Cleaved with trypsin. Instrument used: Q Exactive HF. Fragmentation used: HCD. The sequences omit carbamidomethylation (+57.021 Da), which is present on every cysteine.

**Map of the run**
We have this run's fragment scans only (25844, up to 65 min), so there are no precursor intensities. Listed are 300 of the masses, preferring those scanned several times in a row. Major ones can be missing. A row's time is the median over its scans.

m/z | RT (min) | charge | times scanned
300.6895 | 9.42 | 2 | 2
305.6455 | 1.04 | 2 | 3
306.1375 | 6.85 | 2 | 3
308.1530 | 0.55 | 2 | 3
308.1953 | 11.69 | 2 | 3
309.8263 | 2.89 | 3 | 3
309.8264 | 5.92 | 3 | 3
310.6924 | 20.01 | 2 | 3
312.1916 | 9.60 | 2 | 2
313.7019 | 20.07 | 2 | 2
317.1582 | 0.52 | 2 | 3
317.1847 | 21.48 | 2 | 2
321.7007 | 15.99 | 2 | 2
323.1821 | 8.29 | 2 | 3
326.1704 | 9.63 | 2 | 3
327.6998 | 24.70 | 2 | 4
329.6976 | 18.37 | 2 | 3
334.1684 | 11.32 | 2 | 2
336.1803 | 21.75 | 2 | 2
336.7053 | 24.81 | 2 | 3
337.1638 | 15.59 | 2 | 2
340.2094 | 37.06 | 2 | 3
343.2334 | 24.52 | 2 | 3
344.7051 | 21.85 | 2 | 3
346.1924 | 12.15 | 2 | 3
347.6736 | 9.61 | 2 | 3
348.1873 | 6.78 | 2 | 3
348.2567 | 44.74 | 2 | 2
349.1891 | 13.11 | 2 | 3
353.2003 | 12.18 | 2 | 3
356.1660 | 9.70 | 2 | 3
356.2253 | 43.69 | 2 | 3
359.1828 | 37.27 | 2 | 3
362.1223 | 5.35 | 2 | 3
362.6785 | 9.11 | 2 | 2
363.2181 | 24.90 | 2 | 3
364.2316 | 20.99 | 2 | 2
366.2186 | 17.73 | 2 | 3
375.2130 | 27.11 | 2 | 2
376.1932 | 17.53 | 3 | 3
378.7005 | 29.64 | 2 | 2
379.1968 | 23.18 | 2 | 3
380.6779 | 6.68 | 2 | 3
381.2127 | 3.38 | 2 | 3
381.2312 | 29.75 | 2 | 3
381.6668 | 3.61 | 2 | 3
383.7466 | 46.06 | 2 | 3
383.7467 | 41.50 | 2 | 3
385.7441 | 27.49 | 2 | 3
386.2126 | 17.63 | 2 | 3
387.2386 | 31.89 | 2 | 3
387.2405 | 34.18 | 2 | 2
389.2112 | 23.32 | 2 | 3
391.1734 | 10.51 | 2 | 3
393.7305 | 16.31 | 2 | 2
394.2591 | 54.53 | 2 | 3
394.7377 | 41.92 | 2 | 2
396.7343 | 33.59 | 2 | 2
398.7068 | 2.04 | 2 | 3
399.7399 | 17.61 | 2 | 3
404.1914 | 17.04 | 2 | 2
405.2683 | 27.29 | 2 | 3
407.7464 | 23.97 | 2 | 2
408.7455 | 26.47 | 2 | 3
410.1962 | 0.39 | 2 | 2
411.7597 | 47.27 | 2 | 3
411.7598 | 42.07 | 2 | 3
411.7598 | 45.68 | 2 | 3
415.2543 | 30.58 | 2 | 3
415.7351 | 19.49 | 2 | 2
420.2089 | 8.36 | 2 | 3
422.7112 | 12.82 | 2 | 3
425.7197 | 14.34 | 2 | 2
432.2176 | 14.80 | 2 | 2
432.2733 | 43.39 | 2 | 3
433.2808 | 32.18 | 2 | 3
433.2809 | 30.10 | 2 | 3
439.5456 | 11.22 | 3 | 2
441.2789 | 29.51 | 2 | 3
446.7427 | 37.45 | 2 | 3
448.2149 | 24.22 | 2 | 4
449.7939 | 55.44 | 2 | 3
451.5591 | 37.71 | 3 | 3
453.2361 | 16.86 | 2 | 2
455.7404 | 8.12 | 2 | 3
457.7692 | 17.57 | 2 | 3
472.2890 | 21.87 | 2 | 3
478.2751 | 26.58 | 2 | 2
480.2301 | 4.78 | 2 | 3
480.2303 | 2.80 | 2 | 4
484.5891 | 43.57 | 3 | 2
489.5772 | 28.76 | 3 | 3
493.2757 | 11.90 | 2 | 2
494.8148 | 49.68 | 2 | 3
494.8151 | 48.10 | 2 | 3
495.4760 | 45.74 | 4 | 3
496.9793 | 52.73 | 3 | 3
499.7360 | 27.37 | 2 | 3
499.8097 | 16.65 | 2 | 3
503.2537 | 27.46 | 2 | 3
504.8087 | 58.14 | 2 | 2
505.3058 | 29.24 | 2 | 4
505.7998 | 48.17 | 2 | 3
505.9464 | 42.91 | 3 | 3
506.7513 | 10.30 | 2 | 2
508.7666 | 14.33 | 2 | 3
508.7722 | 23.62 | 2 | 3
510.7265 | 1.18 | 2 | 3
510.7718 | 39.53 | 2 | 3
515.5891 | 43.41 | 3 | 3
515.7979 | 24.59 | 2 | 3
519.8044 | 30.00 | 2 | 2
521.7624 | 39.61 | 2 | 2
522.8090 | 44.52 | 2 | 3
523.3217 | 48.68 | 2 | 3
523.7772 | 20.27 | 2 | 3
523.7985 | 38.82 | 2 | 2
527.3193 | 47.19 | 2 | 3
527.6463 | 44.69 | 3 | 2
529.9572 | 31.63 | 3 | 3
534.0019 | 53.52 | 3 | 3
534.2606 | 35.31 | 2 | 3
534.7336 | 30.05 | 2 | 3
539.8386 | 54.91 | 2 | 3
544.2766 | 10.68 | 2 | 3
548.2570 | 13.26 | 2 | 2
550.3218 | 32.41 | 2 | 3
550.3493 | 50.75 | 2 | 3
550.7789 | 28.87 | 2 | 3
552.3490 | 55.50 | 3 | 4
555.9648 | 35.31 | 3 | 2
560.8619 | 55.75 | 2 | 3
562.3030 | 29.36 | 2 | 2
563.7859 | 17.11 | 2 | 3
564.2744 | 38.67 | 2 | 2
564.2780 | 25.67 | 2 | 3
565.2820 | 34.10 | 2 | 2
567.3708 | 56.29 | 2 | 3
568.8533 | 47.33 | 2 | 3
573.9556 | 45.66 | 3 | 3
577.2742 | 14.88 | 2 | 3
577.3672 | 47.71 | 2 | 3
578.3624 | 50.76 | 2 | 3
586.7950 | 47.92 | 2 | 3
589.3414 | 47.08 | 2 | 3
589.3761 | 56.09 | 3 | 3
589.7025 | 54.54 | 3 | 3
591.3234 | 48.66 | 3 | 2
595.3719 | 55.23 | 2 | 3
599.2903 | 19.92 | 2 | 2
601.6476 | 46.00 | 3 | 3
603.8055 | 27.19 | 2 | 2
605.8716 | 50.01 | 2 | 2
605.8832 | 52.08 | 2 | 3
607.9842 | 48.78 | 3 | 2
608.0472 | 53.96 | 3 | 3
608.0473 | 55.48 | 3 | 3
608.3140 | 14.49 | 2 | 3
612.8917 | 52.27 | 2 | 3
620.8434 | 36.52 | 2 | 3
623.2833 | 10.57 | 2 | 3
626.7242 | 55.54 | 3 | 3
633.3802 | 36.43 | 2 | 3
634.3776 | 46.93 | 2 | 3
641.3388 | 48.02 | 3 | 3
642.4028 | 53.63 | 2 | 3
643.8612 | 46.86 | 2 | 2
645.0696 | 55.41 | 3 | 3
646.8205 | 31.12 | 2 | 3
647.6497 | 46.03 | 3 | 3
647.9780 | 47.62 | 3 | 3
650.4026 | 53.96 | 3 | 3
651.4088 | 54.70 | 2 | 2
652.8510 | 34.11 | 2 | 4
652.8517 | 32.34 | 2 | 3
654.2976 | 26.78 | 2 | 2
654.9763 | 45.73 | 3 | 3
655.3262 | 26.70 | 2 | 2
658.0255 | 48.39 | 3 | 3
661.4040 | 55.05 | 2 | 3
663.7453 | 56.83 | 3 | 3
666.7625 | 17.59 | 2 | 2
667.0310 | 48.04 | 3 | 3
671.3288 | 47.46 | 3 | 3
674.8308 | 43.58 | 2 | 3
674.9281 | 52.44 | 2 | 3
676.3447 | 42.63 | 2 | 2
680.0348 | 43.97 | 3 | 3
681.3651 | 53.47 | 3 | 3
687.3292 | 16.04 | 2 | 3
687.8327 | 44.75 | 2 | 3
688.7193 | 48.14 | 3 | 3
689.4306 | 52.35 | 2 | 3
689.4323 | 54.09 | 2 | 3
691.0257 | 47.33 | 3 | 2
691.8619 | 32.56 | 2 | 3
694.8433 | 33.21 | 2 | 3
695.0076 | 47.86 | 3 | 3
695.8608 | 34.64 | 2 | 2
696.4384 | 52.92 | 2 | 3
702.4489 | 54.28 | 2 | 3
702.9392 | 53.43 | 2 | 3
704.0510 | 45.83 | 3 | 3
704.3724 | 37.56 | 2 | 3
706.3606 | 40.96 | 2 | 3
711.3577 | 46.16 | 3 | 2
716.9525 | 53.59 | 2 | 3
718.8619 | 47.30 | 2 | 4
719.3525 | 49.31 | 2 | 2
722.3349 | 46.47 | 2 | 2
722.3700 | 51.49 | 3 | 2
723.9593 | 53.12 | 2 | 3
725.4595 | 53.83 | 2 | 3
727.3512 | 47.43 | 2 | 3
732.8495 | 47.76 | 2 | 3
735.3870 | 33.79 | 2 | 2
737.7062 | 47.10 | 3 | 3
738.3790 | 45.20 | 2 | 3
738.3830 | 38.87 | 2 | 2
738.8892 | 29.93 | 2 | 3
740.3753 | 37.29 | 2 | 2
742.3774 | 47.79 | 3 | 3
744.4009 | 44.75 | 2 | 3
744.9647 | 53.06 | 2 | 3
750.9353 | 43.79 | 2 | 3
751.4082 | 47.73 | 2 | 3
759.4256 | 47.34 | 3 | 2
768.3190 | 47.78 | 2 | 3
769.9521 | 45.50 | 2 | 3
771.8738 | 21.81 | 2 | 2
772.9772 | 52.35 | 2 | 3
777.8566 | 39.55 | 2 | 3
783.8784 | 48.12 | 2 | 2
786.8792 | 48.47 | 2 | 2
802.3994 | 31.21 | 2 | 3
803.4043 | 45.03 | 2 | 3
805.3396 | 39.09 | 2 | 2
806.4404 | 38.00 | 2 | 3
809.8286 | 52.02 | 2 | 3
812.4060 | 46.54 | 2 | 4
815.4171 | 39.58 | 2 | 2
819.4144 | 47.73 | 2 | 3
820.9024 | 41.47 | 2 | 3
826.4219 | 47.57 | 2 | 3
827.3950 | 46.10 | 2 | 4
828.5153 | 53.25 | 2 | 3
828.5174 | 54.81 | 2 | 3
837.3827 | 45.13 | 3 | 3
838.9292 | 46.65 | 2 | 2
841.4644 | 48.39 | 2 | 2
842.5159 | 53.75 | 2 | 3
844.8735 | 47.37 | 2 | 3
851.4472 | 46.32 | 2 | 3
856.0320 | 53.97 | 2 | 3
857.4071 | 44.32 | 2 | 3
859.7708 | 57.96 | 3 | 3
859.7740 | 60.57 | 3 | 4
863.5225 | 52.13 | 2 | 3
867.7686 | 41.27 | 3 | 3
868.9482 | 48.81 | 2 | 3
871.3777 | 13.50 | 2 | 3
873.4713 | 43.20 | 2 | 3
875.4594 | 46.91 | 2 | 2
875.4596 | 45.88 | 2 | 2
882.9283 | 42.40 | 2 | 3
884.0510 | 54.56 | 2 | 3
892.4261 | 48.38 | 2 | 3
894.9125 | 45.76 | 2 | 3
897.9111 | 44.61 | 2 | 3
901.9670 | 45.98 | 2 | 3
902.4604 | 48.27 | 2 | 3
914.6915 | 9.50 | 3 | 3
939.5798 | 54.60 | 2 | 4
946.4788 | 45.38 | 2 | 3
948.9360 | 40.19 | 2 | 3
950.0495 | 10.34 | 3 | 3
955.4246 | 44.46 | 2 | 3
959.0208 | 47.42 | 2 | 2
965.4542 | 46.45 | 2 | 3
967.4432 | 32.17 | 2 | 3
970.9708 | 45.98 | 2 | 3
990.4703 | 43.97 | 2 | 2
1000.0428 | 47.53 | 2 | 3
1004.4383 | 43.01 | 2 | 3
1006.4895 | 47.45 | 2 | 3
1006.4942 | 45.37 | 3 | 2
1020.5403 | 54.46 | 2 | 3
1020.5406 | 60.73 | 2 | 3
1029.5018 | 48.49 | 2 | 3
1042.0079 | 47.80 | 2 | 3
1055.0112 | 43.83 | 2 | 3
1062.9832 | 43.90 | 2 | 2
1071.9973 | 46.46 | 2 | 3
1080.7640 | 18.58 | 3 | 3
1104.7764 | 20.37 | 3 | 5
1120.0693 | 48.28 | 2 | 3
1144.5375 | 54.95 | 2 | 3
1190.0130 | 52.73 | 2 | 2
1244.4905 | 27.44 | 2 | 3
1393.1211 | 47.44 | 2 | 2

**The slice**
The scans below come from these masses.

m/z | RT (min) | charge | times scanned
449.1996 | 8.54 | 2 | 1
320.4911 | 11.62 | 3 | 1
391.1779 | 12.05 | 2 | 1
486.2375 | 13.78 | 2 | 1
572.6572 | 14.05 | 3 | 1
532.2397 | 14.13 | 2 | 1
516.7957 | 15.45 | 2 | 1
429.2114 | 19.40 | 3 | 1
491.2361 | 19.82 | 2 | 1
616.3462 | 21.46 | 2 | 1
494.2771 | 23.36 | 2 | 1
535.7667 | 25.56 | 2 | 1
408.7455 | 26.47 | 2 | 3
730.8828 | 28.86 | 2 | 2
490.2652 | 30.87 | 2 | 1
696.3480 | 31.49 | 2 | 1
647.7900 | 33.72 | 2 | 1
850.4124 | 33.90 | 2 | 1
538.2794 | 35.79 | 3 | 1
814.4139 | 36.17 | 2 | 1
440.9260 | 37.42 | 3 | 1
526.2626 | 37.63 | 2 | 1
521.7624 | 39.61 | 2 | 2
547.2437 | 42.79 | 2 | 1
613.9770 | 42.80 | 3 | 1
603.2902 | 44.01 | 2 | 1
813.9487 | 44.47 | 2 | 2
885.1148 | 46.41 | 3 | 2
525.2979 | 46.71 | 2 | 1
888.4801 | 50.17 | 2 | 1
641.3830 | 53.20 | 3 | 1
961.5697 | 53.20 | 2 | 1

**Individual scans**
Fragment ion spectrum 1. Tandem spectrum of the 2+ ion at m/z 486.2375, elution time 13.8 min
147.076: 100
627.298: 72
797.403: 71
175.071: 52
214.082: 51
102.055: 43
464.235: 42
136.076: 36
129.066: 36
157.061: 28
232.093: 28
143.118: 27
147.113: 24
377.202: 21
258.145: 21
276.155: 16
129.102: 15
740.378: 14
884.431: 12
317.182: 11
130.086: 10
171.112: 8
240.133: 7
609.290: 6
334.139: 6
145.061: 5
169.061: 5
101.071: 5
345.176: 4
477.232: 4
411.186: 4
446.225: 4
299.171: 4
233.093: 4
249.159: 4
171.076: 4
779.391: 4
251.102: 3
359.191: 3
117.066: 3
Match: SSGLYSTEK (firm)
Fragment matches:
m/z 147.113: y1 +K
m/z 276.155: y2 +E
m/z 377.202: y3 +T
m/z 464.235: y4 +S
m/z 627.298: y5 +Y
m/z 740.378: y6 +L
m/z 797.403: y7 +G
m/z 884.431: y8 +S
m/z 175.071: b2 +SS
m/z 232.093: b3 +G
m/z 345.176: b4 +L
m/z 129.102: y1-H2O
m/z 130.086: y1-NH3
m/z 258.145: y2-H2O
m/z 359.191: y3-H2O
m/z 446.225: y4-H2O
m/z 609.290: y5-H2O
m/z 779.391: y7-H2O
m/z 157.061: b2-H2O
m/z 214.082: b3-H2O
m/z 147.076: a2
m/z 317.182: a4
m/z 477.232: precursor-H2O++
m/z 117.066: int(SG-CO)
m/z 143.118: int(GL-CO)
m/z 145.061: int(SG)
m/z 171.112: int(GL)
m/z 233.093: int(YS-H2O)
m/z 251.102: int(YS)
m/z 102.055: imm. E
m/z 136.076: imm. Y

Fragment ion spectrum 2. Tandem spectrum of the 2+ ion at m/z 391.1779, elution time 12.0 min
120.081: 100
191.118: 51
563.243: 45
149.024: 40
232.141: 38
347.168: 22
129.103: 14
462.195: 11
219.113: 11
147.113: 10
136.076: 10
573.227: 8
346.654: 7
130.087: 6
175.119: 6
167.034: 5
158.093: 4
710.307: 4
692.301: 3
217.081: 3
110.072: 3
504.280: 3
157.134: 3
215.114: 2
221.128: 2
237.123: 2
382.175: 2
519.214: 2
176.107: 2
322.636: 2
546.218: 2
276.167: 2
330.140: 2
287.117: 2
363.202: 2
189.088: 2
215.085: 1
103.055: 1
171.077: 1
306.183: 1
Match: AFTDDGR (firm)
Fragment matches:
m/z 175.119: y1 +R
m/z 232.141: y2 +G
m/z 347.168: y3 +D
m/z 462.195: y4 +D
m/z 563.243: y5 +T
m/z 710.307: y6 +F
m/z 219.113: b2 +AF
m/z 158.093: y1-NH3
m/z 215.114: y2-NH3
m/z 330.140: y3-NH3
m/z 546.218: y5-NH3
m/z 692.301: y6-H2O
m/z 346.654: y6-H2O++
m/z 191.118: a2
m/z 382.175: precursor-H2O++
m/z 189.088: int(TD-CO)
m/z 217.081: int(TD)
m/z 120.081: imm. F

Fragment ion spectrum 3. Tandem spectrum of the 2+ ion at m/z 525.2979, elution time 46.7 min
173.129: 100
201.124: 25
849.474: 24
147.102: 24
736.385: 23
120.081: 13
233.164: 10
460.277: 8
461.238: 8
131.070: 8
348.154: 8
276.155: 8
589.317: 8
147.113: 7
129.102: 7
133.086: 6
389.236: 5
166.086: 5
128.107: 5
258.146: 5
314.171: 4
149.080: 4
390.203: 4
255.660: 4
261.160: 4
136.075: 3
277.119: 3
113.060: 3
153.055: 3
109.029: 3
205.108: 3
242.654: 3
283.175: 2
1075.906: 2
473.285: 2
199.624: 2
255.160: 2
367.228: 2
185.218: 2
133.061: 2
Match: SIIFEALEK (firm)
Fragment matches:
m/z 147.113: y1 +K
m/z 276.155: y2 +E
m/z 389.236: y3 +L
m/z 460.277: y4 +A
m/z 589.317: y5 +E
m/z 736.385: y6 +F
m/z 849.474: y7 +I
m/z 201.124: b2 +SI
m/z 129.102: y1-H2O
m/z 258.146: y2-H2O
m/z 173.129: a2
m/z 233.164: int(IF-CO)
m/z 261.160: int(IF)
m/z 277.119: int(FE)
m/z 314.171: int(EAL)
m/z 348.154: int(FEA)
m/z 390.203: int(IFE)
m/z 461.238: int(IFEA)
m/z 120.081: imm. F

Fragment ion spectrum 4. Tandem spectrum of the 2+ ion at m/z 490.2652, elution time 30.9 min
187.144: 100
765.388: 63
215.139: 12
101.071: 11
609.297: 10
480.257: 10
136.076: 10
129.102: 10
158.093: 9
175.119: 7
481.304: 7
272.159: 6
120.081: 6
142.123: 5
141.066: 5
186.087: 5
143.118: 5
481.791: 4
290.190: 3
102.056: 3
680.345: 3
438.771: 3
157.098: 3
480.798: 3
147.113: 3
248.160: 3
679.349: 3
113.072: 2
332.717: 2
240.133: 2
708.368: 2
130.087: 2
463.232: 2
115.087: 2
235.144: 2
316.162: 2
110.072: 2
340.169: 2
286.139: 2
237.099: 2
Match: TIGVEFGTR (firm)
Fragment matches:
m/z 175.119: y1 +R
m/z 480.257: y4 +FGT
m/z 609.297: y5 +E
m/z 708.368: y6 +V
m/z 765.388: y7 +G
m/z 215.139: b2 +TI
m/z 272.159: b3 +G
m/z 158.093: y1-NH3
m/z 316.162: y3-NH3
m/z 463.232: y4-NH3
m/z 187.144: a2
m/z 129.102: int(GV-CO)
m/z 157.098: int(GV)
m/z 286.139: int(GVE)
m/z 102.056: imm. E
m/z 120.081: imm. F

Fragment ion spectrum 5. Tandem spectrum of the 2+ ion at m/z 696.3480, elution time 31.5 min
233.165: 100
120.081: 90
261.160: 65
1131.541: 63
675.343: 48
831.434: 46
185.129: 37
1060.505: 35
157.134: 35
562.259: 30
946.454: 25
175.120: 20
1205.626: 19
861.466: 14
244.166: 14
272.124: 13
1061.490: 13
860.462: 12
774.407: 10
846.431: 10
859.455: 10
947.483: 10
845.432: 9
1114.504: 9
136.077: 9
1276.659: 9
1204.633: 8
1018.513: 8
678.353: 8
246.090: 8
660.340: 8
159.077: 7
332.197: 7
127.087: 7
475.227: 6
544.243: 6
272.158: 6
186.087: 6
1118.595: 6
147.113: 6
Match: FLANDGVLSNGER (firm)
Fragment matches:
m/z 175.120: y1 +R
m/z 475.227: y4 +NGE
m/z 562.259: y5 +S
m/z 675.343: y6 +L
m/z 774.407: y7 +V
m/z 831.434: y8 +G
m/z 946.454: y9 +D
m/z 1060.505: y10 +N
m/z 1131.541: y11 +A
m/z 261.160: b2 +FL
m/z 332.197: b3 +A
m/z 1114.504: y11-NH3
m/z 544.243: b5-NH3
m/z 233.165: a2
m/z 157.134: int(LA-CO)
m/z 185.129: int(LA)
m/z 186.087: int(AN)
m/z 272.124: int(DGV)
m/z 120.081: imm. F

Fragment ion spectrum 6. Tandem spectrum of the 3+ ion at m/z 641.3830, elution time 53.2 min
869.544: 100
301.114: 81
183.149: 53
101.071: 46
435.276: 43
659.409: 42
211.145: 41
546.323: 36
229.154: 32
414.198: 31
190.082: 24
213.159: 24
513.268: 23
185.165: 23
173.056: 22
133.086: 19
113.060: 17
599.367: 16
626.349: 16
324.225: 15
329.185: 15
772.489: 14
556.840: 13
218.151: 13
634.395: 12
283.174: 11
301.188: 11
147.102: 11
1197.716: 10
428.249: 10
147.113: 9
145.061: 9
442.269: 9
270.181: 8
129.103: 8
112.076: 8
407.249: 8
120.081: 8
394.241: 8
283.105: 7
Match: DGQIVIVGTGLPLIGATVAK (firm)
Fragment matches:
m/z 147.113: y1 +K
m/z 218.151: y2 +A
m/z 546.323: y6
m/z 659.409: y7 +I
m/z 772.489: y8 +L
m/z 869.544: y9 +P
m/z 435.276: y9++
m/z 1197.716: y13
m/z 599.367: y13++
m/z 173.056: b2 +DG
m/z 301.114: b3 +Q
m/z 414.198: b4 +I
m/z 513.268: b5 +V
m/z 626.349: b6 +I
m/z 129.103: y1-H2O
m/z 283.105: b3-H2O
m/z 145.061: a2
m/z 183.149: int(LP-CO)
m/z 185.165: int(IV-CO)
m/z 211.145: int(LP)
m/z 213.159: int(IV)
m/z 270.181: int(IVG)
m/z 329.185: int(GTGL)
m/z 101.071: imm. Q

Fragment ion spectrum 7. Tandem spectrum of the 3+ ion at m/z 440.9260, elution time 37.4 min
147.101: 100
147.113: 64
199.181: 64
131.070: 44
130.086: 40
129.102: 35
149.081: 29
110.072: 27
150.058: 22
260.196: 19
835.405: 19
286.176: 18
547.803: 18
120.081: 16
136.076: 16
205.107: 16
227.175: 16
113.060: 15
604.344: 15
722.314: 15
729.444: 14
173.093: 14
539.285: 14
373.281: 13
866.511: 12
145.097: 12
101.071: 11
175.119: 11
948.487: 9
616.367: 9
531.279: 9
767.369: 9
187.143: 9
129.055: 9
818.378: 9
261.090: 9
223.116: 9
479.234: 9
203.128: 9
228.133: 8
Match: IINNHLQDLLK (firm)
Fragment matches:
m/z 147.113: y1 +K
m/z 260.196: y2 +L
m/z 373.281: y3 +L
m/z 187.143: y3++
m/z 616.367: y5 +QD
m/z 729.444: y6 +L
m/z 866.511: y7 +H
m/z 547.803: y9++ +NN
m/z 604.344: y10++ +I
m/z 227.175: b2 +II
m/z 948.487: b8
m/z 129.102: y1-H2O
m/z 130.086: y1-NH3
m/z 539.285: y9-NH3++
m/z 199.181: a2
m/z 228.133: int(IN)
m/z 479.234: int(INNH)
m/z 101.071: imm. Q
m/z 110.072: imm. H

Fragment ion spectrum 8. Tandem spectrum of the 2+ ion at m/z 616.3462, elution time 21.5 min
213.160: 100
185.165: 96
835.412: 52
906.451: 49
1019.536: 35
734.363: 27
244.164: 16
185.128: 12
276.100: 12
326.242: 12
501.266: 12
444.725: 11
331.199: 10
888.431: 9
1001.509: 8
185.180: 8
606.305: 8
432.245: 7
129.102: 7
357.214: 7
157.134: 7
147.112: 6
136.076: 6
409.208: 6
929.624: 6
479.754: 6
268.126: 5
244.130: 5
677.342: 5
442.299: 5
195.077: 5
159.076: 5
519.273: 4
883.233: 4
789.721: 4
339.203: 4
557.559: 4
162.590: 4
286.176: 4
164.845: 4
Match: LVIATGASSTSPK (firm)
Fragment matches:
m/z 147.112: y1 +K
m/z 244.164: y2 +P
m/z 331.199: y3 +S
m/z 432.245: y4 +T
m/z 519.273: y5 +S
m/z 606.305: y6 +S
m/z 677.342: y7 +A
m/z 734.363: y8 +G
m/z 835.412: y9 +T
m/z 906.451: y10 +A
m/z 1019.536: y11 +I
m/z 213.160: b2 +LV
m/z 326.242: b3 +I
m/z 129.102: y1-H2O
m/z 501.266: y5-H2O
m/z 409.208: y9-H2O++
m/z 888.431: y10-H2O
m/z 444.725: y10-H2O++
m/z 1001.509: y11-H2O
m/z 185.165: a2
m/z 157.134: int(IA-CO)
m/z 159.076: int(TG)
m/z 185.128: int(IA)
m/z 286.176: int(IAT)

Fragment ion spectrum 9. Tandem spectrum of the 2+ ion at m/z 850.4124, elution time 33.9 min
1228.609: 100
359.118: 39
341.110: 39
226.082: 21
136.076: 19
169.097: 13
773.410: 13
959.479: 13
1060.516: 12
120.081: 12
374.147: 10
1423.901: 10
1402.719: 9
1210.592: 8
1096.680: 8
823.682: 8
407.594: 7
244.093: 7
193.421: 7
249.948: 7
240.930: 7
Match: ENDIPATADGEVAEIR (good)
Fragment matches:
m/z 773.410: y7
m/z 959.479: y9 +AD
m/z 1060.516: y10 +T
m/z 1228.609: y12 +PA
m/z 244.093: b2 +EN
m/z 359.118: b3 +D
m/z 1210.592: y12-H2O
m/z 226.082: b2-H2O
m/z 341.110: b3-H2O
m/z 169.097: int(PA)

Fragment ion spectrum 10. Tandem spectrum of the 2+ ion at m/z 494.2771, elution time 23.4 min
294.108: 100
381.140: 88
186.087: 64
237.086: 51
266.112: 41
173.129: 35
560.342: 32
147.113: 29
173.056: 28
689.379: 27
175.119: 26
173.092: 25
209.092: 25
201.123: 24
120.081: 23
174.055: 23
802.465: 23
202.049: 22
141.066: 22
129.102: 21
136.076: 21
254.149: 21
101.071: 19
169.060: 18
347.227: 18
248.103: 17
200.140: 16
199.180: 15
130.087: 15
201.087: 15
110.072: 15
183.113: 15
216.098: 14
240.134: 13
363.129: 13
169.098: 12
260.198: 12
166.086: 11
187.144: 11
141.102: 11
Match: ANIENVSIK (firm)
Fragment matches:
m/z 147.113: y1 +K
m/z 260.198: y2 +I
m/z 347.227: y3 +S
m/z 560.342: y5 +NV
m/z 689.379: y6 +E
m/z 802.465: y7 +I
m/z 186.087: b2 +AN
m/z 129.102: y1-H2O
m/z 130.087: y1-NH3
m/z 169.060: b2-NH3

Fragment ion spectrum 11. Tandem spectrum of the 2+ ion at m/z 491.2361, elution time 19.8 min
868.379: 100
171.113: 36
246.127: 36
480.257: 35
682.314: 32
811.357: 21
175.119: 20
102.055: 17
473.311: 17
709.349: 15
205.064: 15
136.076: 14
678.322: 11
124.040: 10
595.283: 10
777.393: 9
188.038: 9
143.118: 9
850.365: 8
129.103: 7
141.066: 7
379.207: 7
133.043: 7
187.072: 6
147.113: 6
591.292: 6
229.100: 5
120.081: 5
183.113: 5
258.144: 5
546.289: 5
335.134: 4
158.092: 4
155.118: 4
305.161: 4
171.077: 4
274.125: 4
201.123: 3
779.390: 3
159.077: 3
Match: IGESDTGFR (firm)
Fragment matches:
m/z 175.119: y1 +R
m/z 379.207: y3 +GF
m/z 480.257: y4 +T
m/z 595.283: y5 +D
m/z 682.314: y6 +S
m/z 811.357: y7 +E
m/z 868.379: y8 +G
m/z 171.113: b2 +IG
m/z 158.092: y1-NH3
m/z 305.161: y2-NH3
m/z 850.365: y8-H2O
m/z 143.118: a2
m/z 141.066: int(TG-H2O)
m/z 159.077: int(TG)
m/z 187.072: int(GE)
m/z 102.055: imm. E
m/z 120.081: imm. F

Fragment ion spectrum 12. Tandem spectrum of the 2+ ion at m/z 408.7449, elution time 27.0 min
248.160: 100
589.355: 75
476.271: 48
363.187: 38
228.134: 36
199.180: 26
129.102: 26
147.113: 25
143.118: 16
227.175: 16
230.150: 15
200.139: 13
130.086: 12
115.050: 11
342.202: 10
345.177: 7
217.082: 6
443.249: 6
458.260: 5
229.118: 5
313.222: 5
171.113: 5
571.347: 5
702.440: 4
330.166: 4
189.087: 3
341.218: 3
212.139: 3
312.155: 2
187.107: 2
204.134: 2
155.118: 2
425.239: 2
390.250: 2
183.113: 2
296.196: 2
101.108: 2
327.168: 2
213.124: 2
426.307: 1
Match: GGILLDTK (firm)
Fragment matches:
m/z 147.113: y1 +K
m/z 248.160: y2 +T
m/z 363.187: y3 +D
m/z 476.271: y4 +L
m/z 589.355: y5 +L
m/z 702.440: y6 +I
m/z 115.050: b2 +GG
m/z 228.134: b3 +I
m/z 341.218: b4 +L
m/z 129.102: y1-H2O
m/z 130.086: y1-NH3
m/z 230.150: y2-H2O
m/z 345.177: y3-H2O
m/z 458.260: y4-H2O
m/z 571.347: y5-H2O
m/z 200.139: a3
m/z 313.222: a4
m/z 143.118: int(GI-CO)
m/z 171.113: int(GI)
m/z 189.087: int(DT-CO)
m/z 199.180: int(IL-CO)
m/z 217.082: int(DT)
m/z 227.175: int(IL)
m/z 229.118: int(LD)
m/z 312.155: int(LDT-H2O)
m/z 330.166: int(LDT)
m/z 342.202: int(LLD)
m/z 443.249: int(LLDT)
m/z 101.108: imm. K

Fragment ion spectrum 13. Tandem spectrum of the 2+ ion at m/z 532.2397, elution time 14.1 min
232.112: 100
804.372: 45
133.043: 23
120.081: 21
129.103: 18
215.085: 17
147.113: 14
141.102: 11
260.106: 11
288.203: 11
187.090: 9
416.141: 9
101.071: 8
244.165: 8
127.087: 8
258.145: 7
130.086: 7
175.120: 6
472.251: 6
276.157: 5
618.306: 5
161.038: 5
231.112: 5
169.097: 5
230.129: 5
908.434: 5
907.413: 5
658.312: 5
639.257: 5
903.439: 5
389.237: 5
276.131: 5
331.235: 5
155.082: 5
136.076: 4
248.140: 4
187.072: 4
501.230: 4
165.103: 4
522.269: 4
Match: CVGENDIEK (firm)
Fragment matches:
m/z 147.113: y1 +K
m/z 276.157: y2 +E
m/z 389.237: y3 +I
m/z 618.306: y5 +ND
m/z 804.372: y7 +GE
m/z 903.439: y8 +V
m/z 260.106: b2 +CV
m/z 129.103: y1-H2O
m/z 130.086: y1-NH3
m/z 258.145: y2-H2O
m/z 133.043: a1
m/z 232.112: a2
m/z 187.072: int(GE)
m/z 416.141: int(GEND)

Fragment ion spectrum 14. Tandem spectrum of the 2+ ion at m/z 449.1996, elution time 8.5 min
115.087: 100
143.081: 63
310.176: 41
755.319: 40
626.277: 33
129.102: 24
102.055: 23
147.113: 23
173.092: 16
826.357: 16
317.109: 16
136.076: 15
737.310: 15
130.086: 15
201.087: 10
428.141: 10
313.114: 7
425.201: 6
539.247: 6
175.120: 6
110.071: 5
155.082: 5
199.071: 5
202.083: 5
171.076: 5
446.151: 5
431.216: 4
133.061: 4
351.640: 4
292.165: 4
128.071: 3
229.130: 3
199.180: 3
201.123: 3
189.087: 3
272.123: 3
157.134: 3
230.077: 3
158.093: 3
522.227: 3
Match: AAESNDYK (firm)
Fragment matches:
m/z 147.113: y1 +K
m/z 310.176: y2 +Y
m/z 425.201: y3 +D
m/z 539.247: y4 +N
m/z 626.277: y5 +S
m/z 755.319: y6 +E
m/z 826.357: y7 +A
m/z 143.081: b2 +AA
m/z 272.123: b3 +E
m/z 129.102: y1-H2O
m/z 130.086: y1-NH3
m/z 292.165: y2-H2O
m/z 737.310: y6-H2O
m/z 115.087: a2
m/z 173.092: int(AE-CO)
m/z 201.087: int(AE)
m/z 202.083: int(SN)
m/z 230.077: int(ND)
m/z 317.109: int(SND)
m/z 446.151: int(ESND)
m/z 102.055: imm. E
m/z 136.076: imm. Y

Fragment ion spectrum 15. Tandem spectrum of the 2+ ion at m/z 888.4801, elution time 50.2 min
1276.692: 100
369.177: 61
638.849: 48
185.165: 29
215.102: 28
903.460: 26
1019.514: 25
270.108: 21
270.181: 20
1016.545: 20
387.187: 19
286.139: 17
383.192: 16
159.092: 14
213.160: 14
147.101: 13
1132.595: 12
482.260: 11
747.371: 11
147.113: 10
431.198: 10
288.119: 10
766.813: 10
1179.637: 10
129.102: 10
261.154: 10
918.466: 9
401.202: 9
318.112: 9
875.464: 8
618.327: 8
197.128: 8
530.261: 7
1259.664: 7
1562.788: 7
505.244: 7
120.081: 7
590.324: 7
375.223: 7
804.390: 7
Match: VDATIPPFYIEGVINK (good)
Fragment matches:
m/z 147.113: y1 +K
m/z 261.154: y2 +N
m/z 1179.637: y10
m/z 590.324: y10++
m/z 1276.692: y11 +P
m/z 638.849: y11++
m/z 215.102: b2 +VD
m/z 286.139: b3 +A
m/z 387.187: b4 +T
m/z 129.102: y1-H2O
m/z 1259.664: y11-NH3
m/z 369.177: b4-H2O
m/z 482.260: b5-H2O
m/z 185.165: int(VI-CO)
m/z 213.160: int(VI)
m/z 270.108: int(DAT-H2O)
m/z 270.181: int(GVI)
m/z 288.119: int(DAT)
m/z 401.202: int(DATI)
m/z 505.244: int(PPFY)
m/z 618.327: int(PPFYI)
m/z 747.371: int(PPFYIE)
m/z 120.081: imm. F

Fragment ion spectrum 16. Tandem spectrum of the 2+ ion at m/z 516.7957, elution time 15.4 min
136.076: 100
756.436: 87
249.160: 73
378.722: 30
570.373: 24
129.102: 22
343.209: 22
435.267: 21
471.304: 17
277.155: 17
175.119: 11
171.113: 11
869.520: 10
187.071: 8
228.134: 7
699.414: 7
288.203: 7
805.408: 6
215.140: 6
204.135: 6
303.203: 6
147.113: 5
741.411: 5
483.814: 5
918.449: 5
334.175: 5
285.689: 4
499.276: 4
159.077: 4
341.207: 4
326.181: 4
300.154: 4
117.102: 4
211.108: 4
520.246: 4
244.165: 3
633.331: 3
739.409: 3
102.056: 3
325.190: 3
Match: YLGEVKPAR (firm)
Fragment matches:
m/z 175.119: y1 +R
m/z 343.209: y3 +PA
m/z 471.304: y4 +K
m/z 570.373: y5 +V
m/z 285.689: y5++
m/z 699.414: y6 +E
m/z 756.436: y7 +G
m/z 378.722: y7++
m/z 869.520: y8 +L
m/z 435.267: y8++
m/z 277.155: b2 +YL
m/z 334.175: b3 +G
m/z 326.181: y3-NH3
m/z 341.207: y6-H2O++
m/z 739.409: y7-NH3
m/z 249.160: a2
m/z 159.077: int(GE-CO)
m/z 171.113: int(LG)
m/z 187.071: int(GE)
m/z 300.154: int(LGE)
m/z 102.056: imm. E
m/z 136.076: imm. Y

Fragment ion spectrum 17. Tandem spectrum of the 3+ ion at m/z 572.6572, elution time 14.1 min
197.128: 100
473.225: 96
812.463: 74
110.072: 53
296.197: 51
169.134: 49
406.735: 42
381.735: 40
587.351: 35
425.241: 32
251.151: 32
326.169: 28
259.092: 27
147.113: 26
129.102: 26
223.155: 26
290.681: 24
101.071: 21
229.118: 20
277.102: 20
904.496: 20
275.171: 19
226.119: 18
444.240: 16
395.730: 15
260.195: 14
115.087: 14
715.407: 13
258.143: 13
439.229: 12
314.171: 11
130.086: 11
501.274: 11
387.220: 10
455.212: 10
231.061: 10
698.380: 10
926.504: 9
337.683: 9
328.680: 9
Match: HLKPSQVNPQGGVVQK (good)
Fragment matches:
m/z 147.113: y1 +K
m/z 275.171: y2 +Q
m/z 587.351: y6
m/z 715.407: y7 +Q
m/z 812.463: y8 +P
m/z 406.735: y8++
m/z 926.504: y9 +N
m/z 251.151: b2 +HL
m/z 395.730: b7++
m/z 904.496: b8 +N
m/z 501.274: b9++ +P
m/z 129.102: y1-H2O
m/z 130.086: y1-NH3
m/z 258.143: y2-NH3
m/z 698.380: y7-NH3
m/z 337.683: b6-NH3++
m/z 387.220: b7-NH3++
m/z 444.240: b8-NH3++
m/z 223.155: a2
m/z 226.119: int(PQ)
m/z 439.229: int(QVNP)
m/z 101.071: imm. Q
m/z 110.072: imm. H

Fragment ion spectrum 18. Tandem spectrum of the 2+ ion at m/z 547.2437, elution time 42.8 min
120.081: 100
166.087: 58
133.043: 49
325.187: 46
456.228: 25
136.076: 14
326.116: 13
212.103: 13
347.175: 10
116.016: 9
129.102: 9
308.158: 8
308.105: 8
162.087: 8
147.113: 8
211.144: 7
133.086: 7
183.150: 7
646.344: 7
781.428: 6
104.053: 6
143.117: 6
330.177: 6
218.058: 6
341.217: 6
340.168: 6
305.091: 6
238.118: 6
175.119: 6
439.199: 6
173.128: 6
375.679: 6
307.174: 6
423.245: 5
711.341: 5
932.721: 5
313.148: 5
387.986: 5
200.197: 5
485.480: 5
Match: NPIMPASGCF (firm)
Fragment matches:
m/z 166.087: y1 +F
m/z 326.116: y2 +C
m/z 212.103: b2 +NP
m/z 325.187: b3 +I
m/z 456.228: b4 +M
m/z 308.105: y2-H2O
m/z 307.174: b3-H2O
m/z 308.158: b3-NH3
m/z 439.199: b4-NH3
m/z 183.150: int(PI-CO)
m/z 211.144: int(PI)
m/z 218.058: int(GC)
m/z 305.091: int(SGC)
m/z 313.148: int(PASG)
m/z 104.053: imm. M
m/z 120.081: imm. F
m/z 133.043: imm. C(cam)

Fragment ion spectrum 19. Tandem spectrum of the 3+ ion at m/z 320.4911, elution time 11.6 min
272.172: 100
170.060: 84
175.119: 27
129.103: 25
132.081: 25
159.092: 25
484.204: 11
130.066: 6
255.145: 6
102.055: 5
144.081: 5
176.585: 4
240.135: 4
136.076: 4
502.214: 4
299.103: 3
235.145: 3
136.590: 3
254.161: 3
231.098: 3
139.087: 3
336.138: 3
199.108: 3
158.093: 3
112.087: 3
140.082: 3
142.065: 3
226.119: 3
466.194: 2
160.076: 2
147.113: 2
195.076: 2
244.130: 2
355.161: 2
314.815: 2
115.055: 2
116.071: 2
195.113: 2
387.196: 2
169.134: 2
Match: WEEKDPR (good)
Fragment matches:
m/z 175.119: y1 +R
m/z 272.172: y2 +P
m/z 136.590: y2++
m/z 387.196: y3 +D
m/z 158.093: y1-NH3
m/z 254.161: y2-H2O
m/z 255.145: y2-NH3
m/z 336.138: b5-NH3++
m/z 314.815: precursor-NH3+++
m/z 244.130: int(KD)
m/z 502.214: int(EEKD)
m/z 102.055: imm. E
m/z 112.087: imm. R-NH3
m/z 159.092: imm. W

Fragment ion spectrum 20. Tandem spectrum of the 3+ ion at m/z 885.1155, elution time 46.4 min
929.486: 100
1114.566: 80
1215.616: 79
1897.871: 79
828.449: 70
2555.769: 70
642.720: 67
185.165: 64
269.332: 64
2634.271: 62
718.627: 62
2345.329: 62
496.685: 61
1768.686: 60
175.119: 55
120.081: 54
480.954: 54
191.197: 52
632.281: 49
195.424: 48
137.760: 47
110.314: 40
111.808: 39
Match: no peptide assigned

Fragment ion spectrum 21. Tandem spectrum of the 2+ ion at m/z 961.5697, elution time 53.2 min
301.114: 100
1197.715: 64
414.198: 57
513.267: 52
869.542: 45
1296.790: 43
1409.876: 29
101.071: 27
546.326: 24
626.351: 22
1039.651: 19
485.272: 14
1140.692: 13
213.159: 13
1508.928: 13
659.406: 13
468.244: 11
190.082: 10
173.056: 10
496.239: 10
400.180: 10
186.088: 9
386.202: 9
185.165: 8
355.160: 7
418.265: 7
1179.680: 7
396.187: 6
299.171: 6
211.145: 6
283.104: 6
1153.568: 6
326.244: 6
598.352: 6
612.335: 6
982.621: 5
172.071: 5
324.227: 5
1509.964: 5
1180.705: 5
Same neutral mass as scan 6, at another charge and at about the same time. The peaks in common include that scan's b3, b4, b5, b6, y6, y7, y9 and y13.
Match: DGQIVIVGTGLPLIGATVAK (firm)
Fragment matches:
m/z 418.265: y4
m/z 546.326: y6 +GA
m/z 659.406: y7 +I
m/z 869.542: y9 +PL
m/z 982.621: y10 +L
m/z 1039.651: y11 +G
m/z 1140.692: y12 +T
m/z 1197.715: y13 +G
m/z 1296.790: y14 +V
m/z 1409.876: y15 +I
m/z 1508.928: y16 +V
m/z 173.056: b2 +DG
m/z 301.114: b3 +Q
m/z 414.198: b4 +I
m/z 513.267: b5 +V
m/z 626.351: b6 +I
m/z 1180.705: y13-NH3
m/z 283.104: b3-H2O
m/z 396.187: b4-H2O
m/z 496.239: b5-NH3
m/z 386.202: a4
m/z 485.272: a5
m/z 598.352: a6
m/z 185.165: int(IV-CO)
m/z 186.088: int(GQ)
m/z 211.145: int(LP)
m/z 213.159: int(IV)
m/z 299.171: int(GQI)
m/z 324.227: int(LPL)
m/z 326.244: int(IVI)
m/z 101.071: imm. Q

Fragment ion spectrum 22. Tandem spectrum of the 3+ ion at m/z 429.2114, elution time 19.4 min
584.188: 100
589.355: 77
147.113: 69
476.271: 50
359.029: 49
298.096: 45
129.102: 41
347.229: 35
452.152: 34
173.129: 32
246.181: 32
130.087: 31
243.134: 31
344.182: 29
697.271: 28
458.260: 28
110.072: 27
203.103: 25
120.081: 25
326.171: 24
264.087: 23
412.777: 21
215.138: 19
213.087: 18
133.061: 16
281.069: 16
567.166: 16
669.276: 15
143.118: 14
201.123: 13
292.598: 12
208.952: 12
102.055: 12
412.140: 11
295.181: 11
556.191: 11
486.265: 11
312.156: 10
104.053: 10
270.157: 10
Match: CHNDGIIETVK (firm)
Fragment matches:
m/z 147.113: y1 +K
m/z 246.181: y2 +V
m/z 347.229: y3 +T
m/z 476.271: y4 +E
m/z 589.355: y5 +I
m/z 295.181: y5++
m/z 298.096: b2 +CH
m/z 412.140: b3 +N
m/z 264.087: b4++ +D
m/z 584.188: b5 +G
m/z 292.598: b5++
m/z 697.271: b6 +I
m/z 129.102: y1-H2O
m/z 130.087: y1-NH3
m/z 458.260: y4-H2O
m/z 567.166: b5-NH3
m/z 556.191: a5
m/z 669.276: a6
m/z 173.129: int(TV-CO)
m/z 201.123: int(TV)
m/z 215.138: int(IE-CO)
m/z 243.134: int(IE)
m/z 326.171: int(IET-H2O)
m/z 344.182: int(IET)
m/z 102.055: imm. E
m/z 110.072: imm. H

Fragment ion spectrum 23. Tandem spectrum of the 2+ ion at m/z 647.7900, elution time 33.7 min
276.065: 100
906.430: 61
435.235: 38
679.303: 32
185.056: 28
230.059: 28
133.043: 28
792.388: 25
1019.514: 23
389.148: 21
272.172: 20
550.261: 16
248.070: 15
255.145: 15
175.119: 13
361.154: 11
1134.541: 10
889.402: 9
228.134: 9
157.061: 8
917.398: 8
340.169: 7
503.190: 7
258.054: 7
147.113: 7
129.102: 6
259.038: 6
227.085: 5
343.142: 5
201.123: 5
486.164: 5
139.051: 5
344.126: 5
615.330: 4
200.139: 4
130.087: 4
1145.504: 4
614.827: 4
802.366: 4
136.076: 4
Match: CDINLEDYPR (firm)
Fragment matches:
m/z 175.119: y1 +R
m/z 272.172: y2 +P
m/z 435.235: y3 +Y
m/z 550.261: y4 +D
m/z 679.303: y5 +E
m/z 792.388: y6 +L
m/z 906.430: y7 +N
m/z 1019.514: y8 +I
m/z 1134.541: y9 +D
m/z 276.065: b2 +CD
m/z 389.148: b3 +I
m/z 503.190: b4 +N
m/z 255.145: y2-NH3
m/z 889.402: y7-NH3
m/z 258.054: b2-H2O
m/z 486.164: b4-NH3
m/z 133.043: a1
m/z 248.070: a2
m/z 361.154: a3
m/z 200.139: int(IN-CO)
m/z 228.134: int(IN)
m/z 136.076: imm. Y

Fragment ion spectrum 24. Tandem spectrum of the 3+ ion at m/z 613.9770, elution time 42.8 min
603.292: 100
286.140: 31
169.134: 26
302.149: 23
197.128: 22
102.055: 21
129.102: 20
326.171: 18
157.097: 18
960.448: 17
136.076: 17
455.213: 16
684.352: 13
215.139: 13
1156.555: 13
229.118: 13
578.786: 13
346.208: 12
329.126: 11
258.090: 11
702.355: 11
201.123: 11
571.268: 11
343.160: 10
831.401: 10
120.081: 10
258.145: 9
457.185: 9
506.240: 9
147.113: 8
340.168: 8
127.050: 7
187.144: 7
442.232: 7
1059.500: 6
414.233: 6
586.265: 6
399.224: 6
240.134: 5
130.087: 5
Match: GDLGVEIPVEEVPCAQK (firm)
Fragment matches:
m/z 147.113: y1 +K
m/z 346.208: y3 +AQ
m/z 506.240: y4 +C
m/z 603.292: y5 +P
m/z 302.149: y5++
m/z 702.355: y6 +V
m/z 831.401: y7 +E
m/z 960.448: y8 +E
m/z 1059.500: y9 +V
m/z 1156.555: y10 +P
m/z 578.786: y10++
m/z 286.140: b3 +GDL
m/z 343.160: b4 +G
m/z 442.232: b5 +V
m/z 571.268: b6 +E
m/z 684.352: b7 +I
m/z 129.102: y1-H2O
m/z 130.087: y1-NH3
m/z 586.265: y5-NH3
m/z 258.145: a3
m/z 414.233: a5
m/z 157.097: int(GV)
m/z 169.134: int(PV-CO)
m/z 197.128: int(PV)
m/z 201.123: int(DL-CO)
m/z 229.118: int(DL)
m/z 258.090: int(PC)
m/z 326.171: int(PVE)
m/z 329.126: int(PCA)
m/z 399.224: int(LGVE)
m/z 455.213: int(PVEE)
m/z 457.185: int(PCAQ)
m/z 102.055: imm. E

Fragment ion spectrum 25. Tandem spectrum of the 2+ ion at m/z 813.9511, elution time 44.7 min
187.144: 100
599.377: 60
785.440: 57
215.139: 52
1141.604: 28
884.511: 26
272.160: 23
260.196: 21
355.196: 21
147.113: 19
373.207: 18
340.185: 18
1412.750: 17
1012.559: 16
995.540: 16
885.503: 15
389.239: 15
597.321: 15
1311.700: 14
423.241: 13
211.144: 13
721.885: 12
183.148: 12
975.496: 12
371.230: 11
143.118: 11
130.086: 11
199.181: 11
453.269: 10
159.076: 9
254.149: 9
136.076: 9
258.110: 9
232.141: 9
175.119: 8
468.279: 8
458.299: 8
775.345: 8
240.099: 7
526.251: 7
Match: TLTGLEQVGEPIEIK (firm)
Fragment matches:
m/z 147.113: y1 +K
m/z 260.196: y2 +I
m/z 389.239: y3 +E
m/z 599.377: y5 +PI
m/z 785.440: y7 +GE
m/z 884.511: y8 +V
m/z 1012.559: y9 +Q
m/z 1141.604: y10 +E
m/z 1311.700: y12 +GL
m/z 1412.750: y13 +T
m/z 215.139: b2 +TL
m/z 373.207: b4 +TG
m/z 130.086: y1-NH3
m/z 371.230: y3-H2O
m/z 995.540: y9-NH3
m/z 355.196: b4-H2O
m/z 468.279: b5-H2O
m/z 597.321: b6-H2O
m/z 187.144: a2
m/z 159.076: int(TG)
m/z 183.148: int(PI-CO)
m/z 211.144: int(PI)
m/z 240.099: int(EQ-H2O)
m/z 254.149: int(LTG-H2O)
m/z 258.110: int(EQ)
m/z 272.160: int(LTG)
m/z 340.185: int(EPI)
m/z 453.269: int(PIEI)

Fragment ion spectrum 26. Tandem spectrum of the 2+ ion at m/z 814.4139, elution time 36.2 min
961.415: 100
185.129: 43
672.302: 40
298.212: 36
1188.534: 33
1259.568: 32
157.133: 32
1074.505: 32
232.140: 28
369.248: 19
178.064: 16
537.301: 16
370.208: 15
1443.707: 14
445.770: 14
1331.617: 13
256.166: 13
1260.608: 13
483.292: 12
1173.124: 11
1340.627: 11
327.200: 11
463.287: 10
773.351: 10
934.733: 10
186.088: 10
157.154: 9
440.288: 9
Match: AILAANIGMTPNNDGR (firm)
Fragment matches:
m/z 232.140: y2 +GR
m/z 672.302: y6
m/z 773.351: y7 +T
m/z 961.415: y9 +GM
m/z 1074.505: y10 +I
m/z 1188.534: y11 +N
m/z 1259.568: y12 +A
m/z 1443.707: y14 +LA
m/z 185.129: b2 +AI
m/z 298.212: b3 +L
m/z 369.248: b4 +A
m/z 440.288: b5 +A
m/z 537.301: b6-NH3
m/z 157.133: a2
m/z 186.088: int(AN)
m/z 256.166: int(LAA)
m/z 370.208: int(LAAN)

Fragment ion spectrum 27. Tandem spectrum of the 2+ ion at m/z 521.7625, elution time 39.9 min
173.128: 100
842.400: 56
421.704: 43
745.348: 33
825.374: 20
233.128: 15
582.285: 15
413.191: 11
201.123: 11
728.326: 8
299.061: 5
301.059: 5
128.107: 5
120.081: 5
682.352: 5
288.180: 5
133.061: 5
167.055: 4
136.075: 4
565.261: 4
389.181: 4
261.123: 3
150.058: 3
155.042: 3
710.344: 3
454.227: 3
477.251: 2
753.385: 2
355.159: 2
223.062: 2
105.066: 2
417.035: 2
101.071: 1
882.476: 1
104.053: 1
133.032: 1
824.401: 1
Match: unidentified

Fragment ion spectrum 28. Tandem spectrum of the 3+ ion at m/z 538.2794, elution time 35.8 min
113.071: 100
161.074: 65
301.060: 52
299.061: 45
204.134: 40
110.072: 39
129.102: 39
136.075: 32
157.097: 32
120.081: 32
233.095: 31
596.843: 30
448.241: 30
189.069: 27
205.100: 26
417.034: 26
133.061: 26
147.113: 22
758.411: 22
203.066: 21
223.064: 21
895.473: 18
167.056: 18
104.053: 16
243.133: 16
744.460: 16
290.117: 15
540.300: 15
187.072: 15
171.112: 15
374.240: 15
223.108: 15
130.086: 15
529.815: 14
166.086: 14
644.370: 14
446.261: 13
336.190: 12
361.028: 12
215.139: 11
Match: GMTMIALHNGGGVGIGK (firm)
Fragment matches:
m/z 147.113: y1 +K
m/z 204.134: y2 +G
m/z 374.240: y4 +GI
m/z 644.370: y8
m/z 758.411: y9 +N
m/z 895.473: y10 +H
m/z 448.241: y10++
m/z 540.300: y12++ +AL
m/z 596.843: y13++ +I
m/z 189.069: b2 +GM
m/z 290.117: b3 +T
m/z 129.102: y1-H2O
m/z 130.086: y1-NH3
m/z 161.074: a2
m/z 104.053: imm. M
m/z 110.072: imm. H

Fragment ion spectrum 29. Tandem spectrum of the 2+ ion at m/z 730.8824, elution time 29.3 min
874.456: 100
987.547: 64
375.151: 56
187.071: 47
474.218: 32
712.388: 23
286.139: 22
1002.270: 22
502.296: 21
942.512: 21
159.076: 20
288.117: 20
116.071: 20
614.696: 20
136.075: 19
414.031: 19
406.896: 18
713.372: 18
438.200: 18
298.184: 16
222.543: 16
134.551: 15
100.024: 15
Match: STGEVIGTDVNLQK (good)
Fragment matches:
m/z 502.296: y4
m/z 874.456: y8
m/z 987.547: y9 +I
m/z 375.151: b4
m/z 474.218: b5 +V
m/z 159.076: int(TG)
m/z 187.071: int(GE)
m/z 286.139: int(GEV)
m/z 288.117: int(TGE)

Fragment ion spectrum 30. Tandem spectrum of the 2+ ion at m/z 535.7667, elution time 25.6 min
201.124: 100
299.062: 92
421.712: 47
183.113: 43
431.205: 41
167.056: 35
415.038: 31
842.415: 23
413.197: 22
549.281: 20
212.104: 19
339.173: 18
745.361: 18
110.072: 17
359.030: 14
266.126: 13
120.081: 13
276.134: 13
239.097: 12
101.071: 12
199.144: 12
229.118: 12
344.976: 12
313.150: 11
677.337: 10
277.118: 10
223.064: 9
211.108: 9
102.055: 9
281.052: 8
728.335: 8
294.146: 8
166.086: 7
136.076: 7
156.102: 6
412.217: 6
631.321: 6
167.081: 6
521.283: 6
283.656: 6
Match: EVPNTVHQF (firm)
Fragment matches:
m/z 166.086: y1 +F
m/z 294.146: y2 +Q
m/z 431.205: y3 +H
m/z 631.321: y5 +TV
m/z 745.361: y6 +N
m/z 842.415: y7 +P
m/z 421.712: y7++
m/z 229.118: b2 +EV
m/z 276.134: y2-H2O
m/z 277.118: y2-NH3
m/z 728.335: y6-NH3
m/z 413.197: y7-NH3++
m/z 211.108: b2-H2O
m/z 102.055: a1
m/z 201.124: a2
m/z 212.104: int(PN)
m/z 266.126: int(HQ)
m/z 313.150: int(PNT)
m/z 412.217: int(VPNT)
m/z 549.281: int(PNTVH)
m/z 677.337: int(PNTVHQ)
m/z 101.071: imm. Q
m/z 110.072: imm. H
m/z 120.081: imm. F

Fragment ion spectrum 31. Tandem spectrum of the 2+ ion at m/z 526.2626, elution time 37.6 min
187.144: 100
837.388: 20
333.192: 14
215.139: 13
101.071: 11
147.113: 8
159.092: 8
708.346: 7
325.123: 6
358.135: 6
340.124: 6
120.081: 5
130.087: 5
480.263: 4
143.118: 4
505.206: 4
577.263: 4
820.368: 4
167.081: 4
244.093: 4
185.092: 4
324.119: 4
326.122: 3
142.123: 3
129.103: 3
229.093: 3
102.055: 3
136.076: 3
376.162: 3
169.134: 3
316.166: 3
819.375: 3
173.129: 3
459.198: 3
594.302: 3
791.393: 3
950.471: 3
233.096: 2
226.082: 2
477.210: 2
Match: TLENNFWK (firm)
Fragment matches:
m/z 147.113: y1 +K
m/z 333.192: y2 +W
m/z 480.263: y3 +F
m/z 594.302: y4 +N
m/z 708.346: y5 +N
m/z 837.388: y6 +E
m/z 950.471: y7 +L
m/z 215.139: b2 +TL
m/z 129.103: y1-H2O
m/z 130.087: y1-NH3
m/z 316.166: y2-NH3
m/z 819.375: y6-H2O
m/z 820.368: y6-NH3
m/z 187.144: a2
m/z 226.082: int(EN-H2O)
m/z 229.093: int(NN)
m/z 244.093: int(EN)
m/z 340.124: int(ENN-H2O)
m/z 358.135: int(ENN)
m/z 376.162: int(NNF)
m/z 505.206: int(ENNF)
m/z 102.055: imm. E
m/z 120.081: imm. F
m/z 159.092: imm. W

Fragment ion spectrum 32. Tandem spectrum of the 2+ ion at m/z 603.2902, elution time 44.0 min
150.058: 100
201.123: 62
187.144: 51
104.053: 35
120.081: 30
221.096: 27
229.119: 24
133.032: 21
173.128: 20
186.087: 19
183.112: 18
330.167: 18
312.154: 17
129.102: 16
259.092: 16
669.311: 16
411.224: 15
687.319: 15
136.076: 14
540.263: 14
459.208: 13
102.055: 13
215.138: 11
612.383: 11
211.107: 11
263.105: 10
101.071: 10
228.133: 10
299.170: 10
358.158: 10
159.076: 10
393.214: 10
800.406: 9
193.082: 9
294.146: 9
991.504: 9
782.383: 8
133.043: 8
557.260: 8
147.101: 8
Match: EVTVEEINAAM (firm)
Fragment matches:
m/z 150.058: y1 +M
m/z 221.096: y2 +A
m/z 229.119: b2 +EV
m/z 330.167: b3 +T
m/z 687.319: b6 +VEE
m/z 800.406: b7 +I
m/z 211.107: b2-H2O
m/z 312.154: b3-H2O
m/z 411.224: b4-H2O
m/z 540.263: b5-H2O
m/z 669.311: b6-H2O
m/z 102.055: a1
m/z 201.123: a2
m/z 186.087: int(NA)
m/z 228.133: int(IN)
m/z 259.092: int(EE)
m/z 299.170: int(INA)
m/z 459.208: int(TVEE)
m/z 104.053: imm. M

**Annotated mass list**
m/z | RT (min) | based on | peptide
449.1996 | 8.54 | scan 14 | AAESNDYK
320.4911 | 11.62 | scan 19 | WEEKDPR
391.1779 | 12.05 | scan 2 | AFTDDGR
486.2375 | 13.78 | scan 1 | SSGLYSTEK
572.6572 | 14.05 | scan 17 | HLKPSQVNPQGGVVQK
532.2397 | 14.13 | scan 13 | CVGENDIEK
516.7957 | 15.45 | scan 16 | YLGEVKPAR
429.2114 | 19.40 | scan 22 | CHNDGIIETVK
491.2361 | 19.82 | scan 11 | IGESDTGFR
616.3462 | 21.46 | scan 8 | LVIATGASSTSPK
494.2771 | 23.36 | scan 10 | ANIENVSIK
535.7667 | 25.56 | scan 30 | EVPNTVHQF
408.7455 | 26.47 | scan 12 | GGILLDTK
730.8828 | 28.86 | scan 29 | STGEVIGTDVNLQK
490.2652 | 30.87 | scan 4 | TIGVEFGTR
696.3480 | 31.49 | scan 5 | FLANDGVLSNGER
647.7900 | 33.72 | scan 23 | CDINLEDYPR
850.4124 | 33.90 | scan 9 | ENDIPATADGEVAEIR
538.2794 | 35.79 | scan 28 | GMTMIALHNGGGVGIGK
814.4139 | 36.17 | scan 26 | AILAANIGMTPNNDGR
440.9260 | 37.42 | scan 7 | IINNHLQDLLK
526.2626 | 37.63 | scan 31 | TLENNFWK
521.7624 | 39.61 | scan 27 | unknown
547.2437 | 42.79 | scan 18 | NPIMPASGCF
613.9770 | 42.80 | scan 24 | GDLGVEIPVEEVPCAQK
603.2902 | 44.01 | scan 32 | EVTVEEINAAM
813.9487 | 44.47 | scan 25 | TLTGLEQVGEPIEIK
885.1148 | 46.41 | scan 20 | unknown
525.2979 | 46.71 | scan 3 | SIIFEALEK
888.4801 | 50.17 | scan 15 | VDATIPPFYIEGVINK
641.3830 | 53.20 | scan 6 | DGQIVIVGTGLPLIGATVAK
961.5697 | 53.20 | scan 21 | DGQIVIVGTGLPLIGATVAK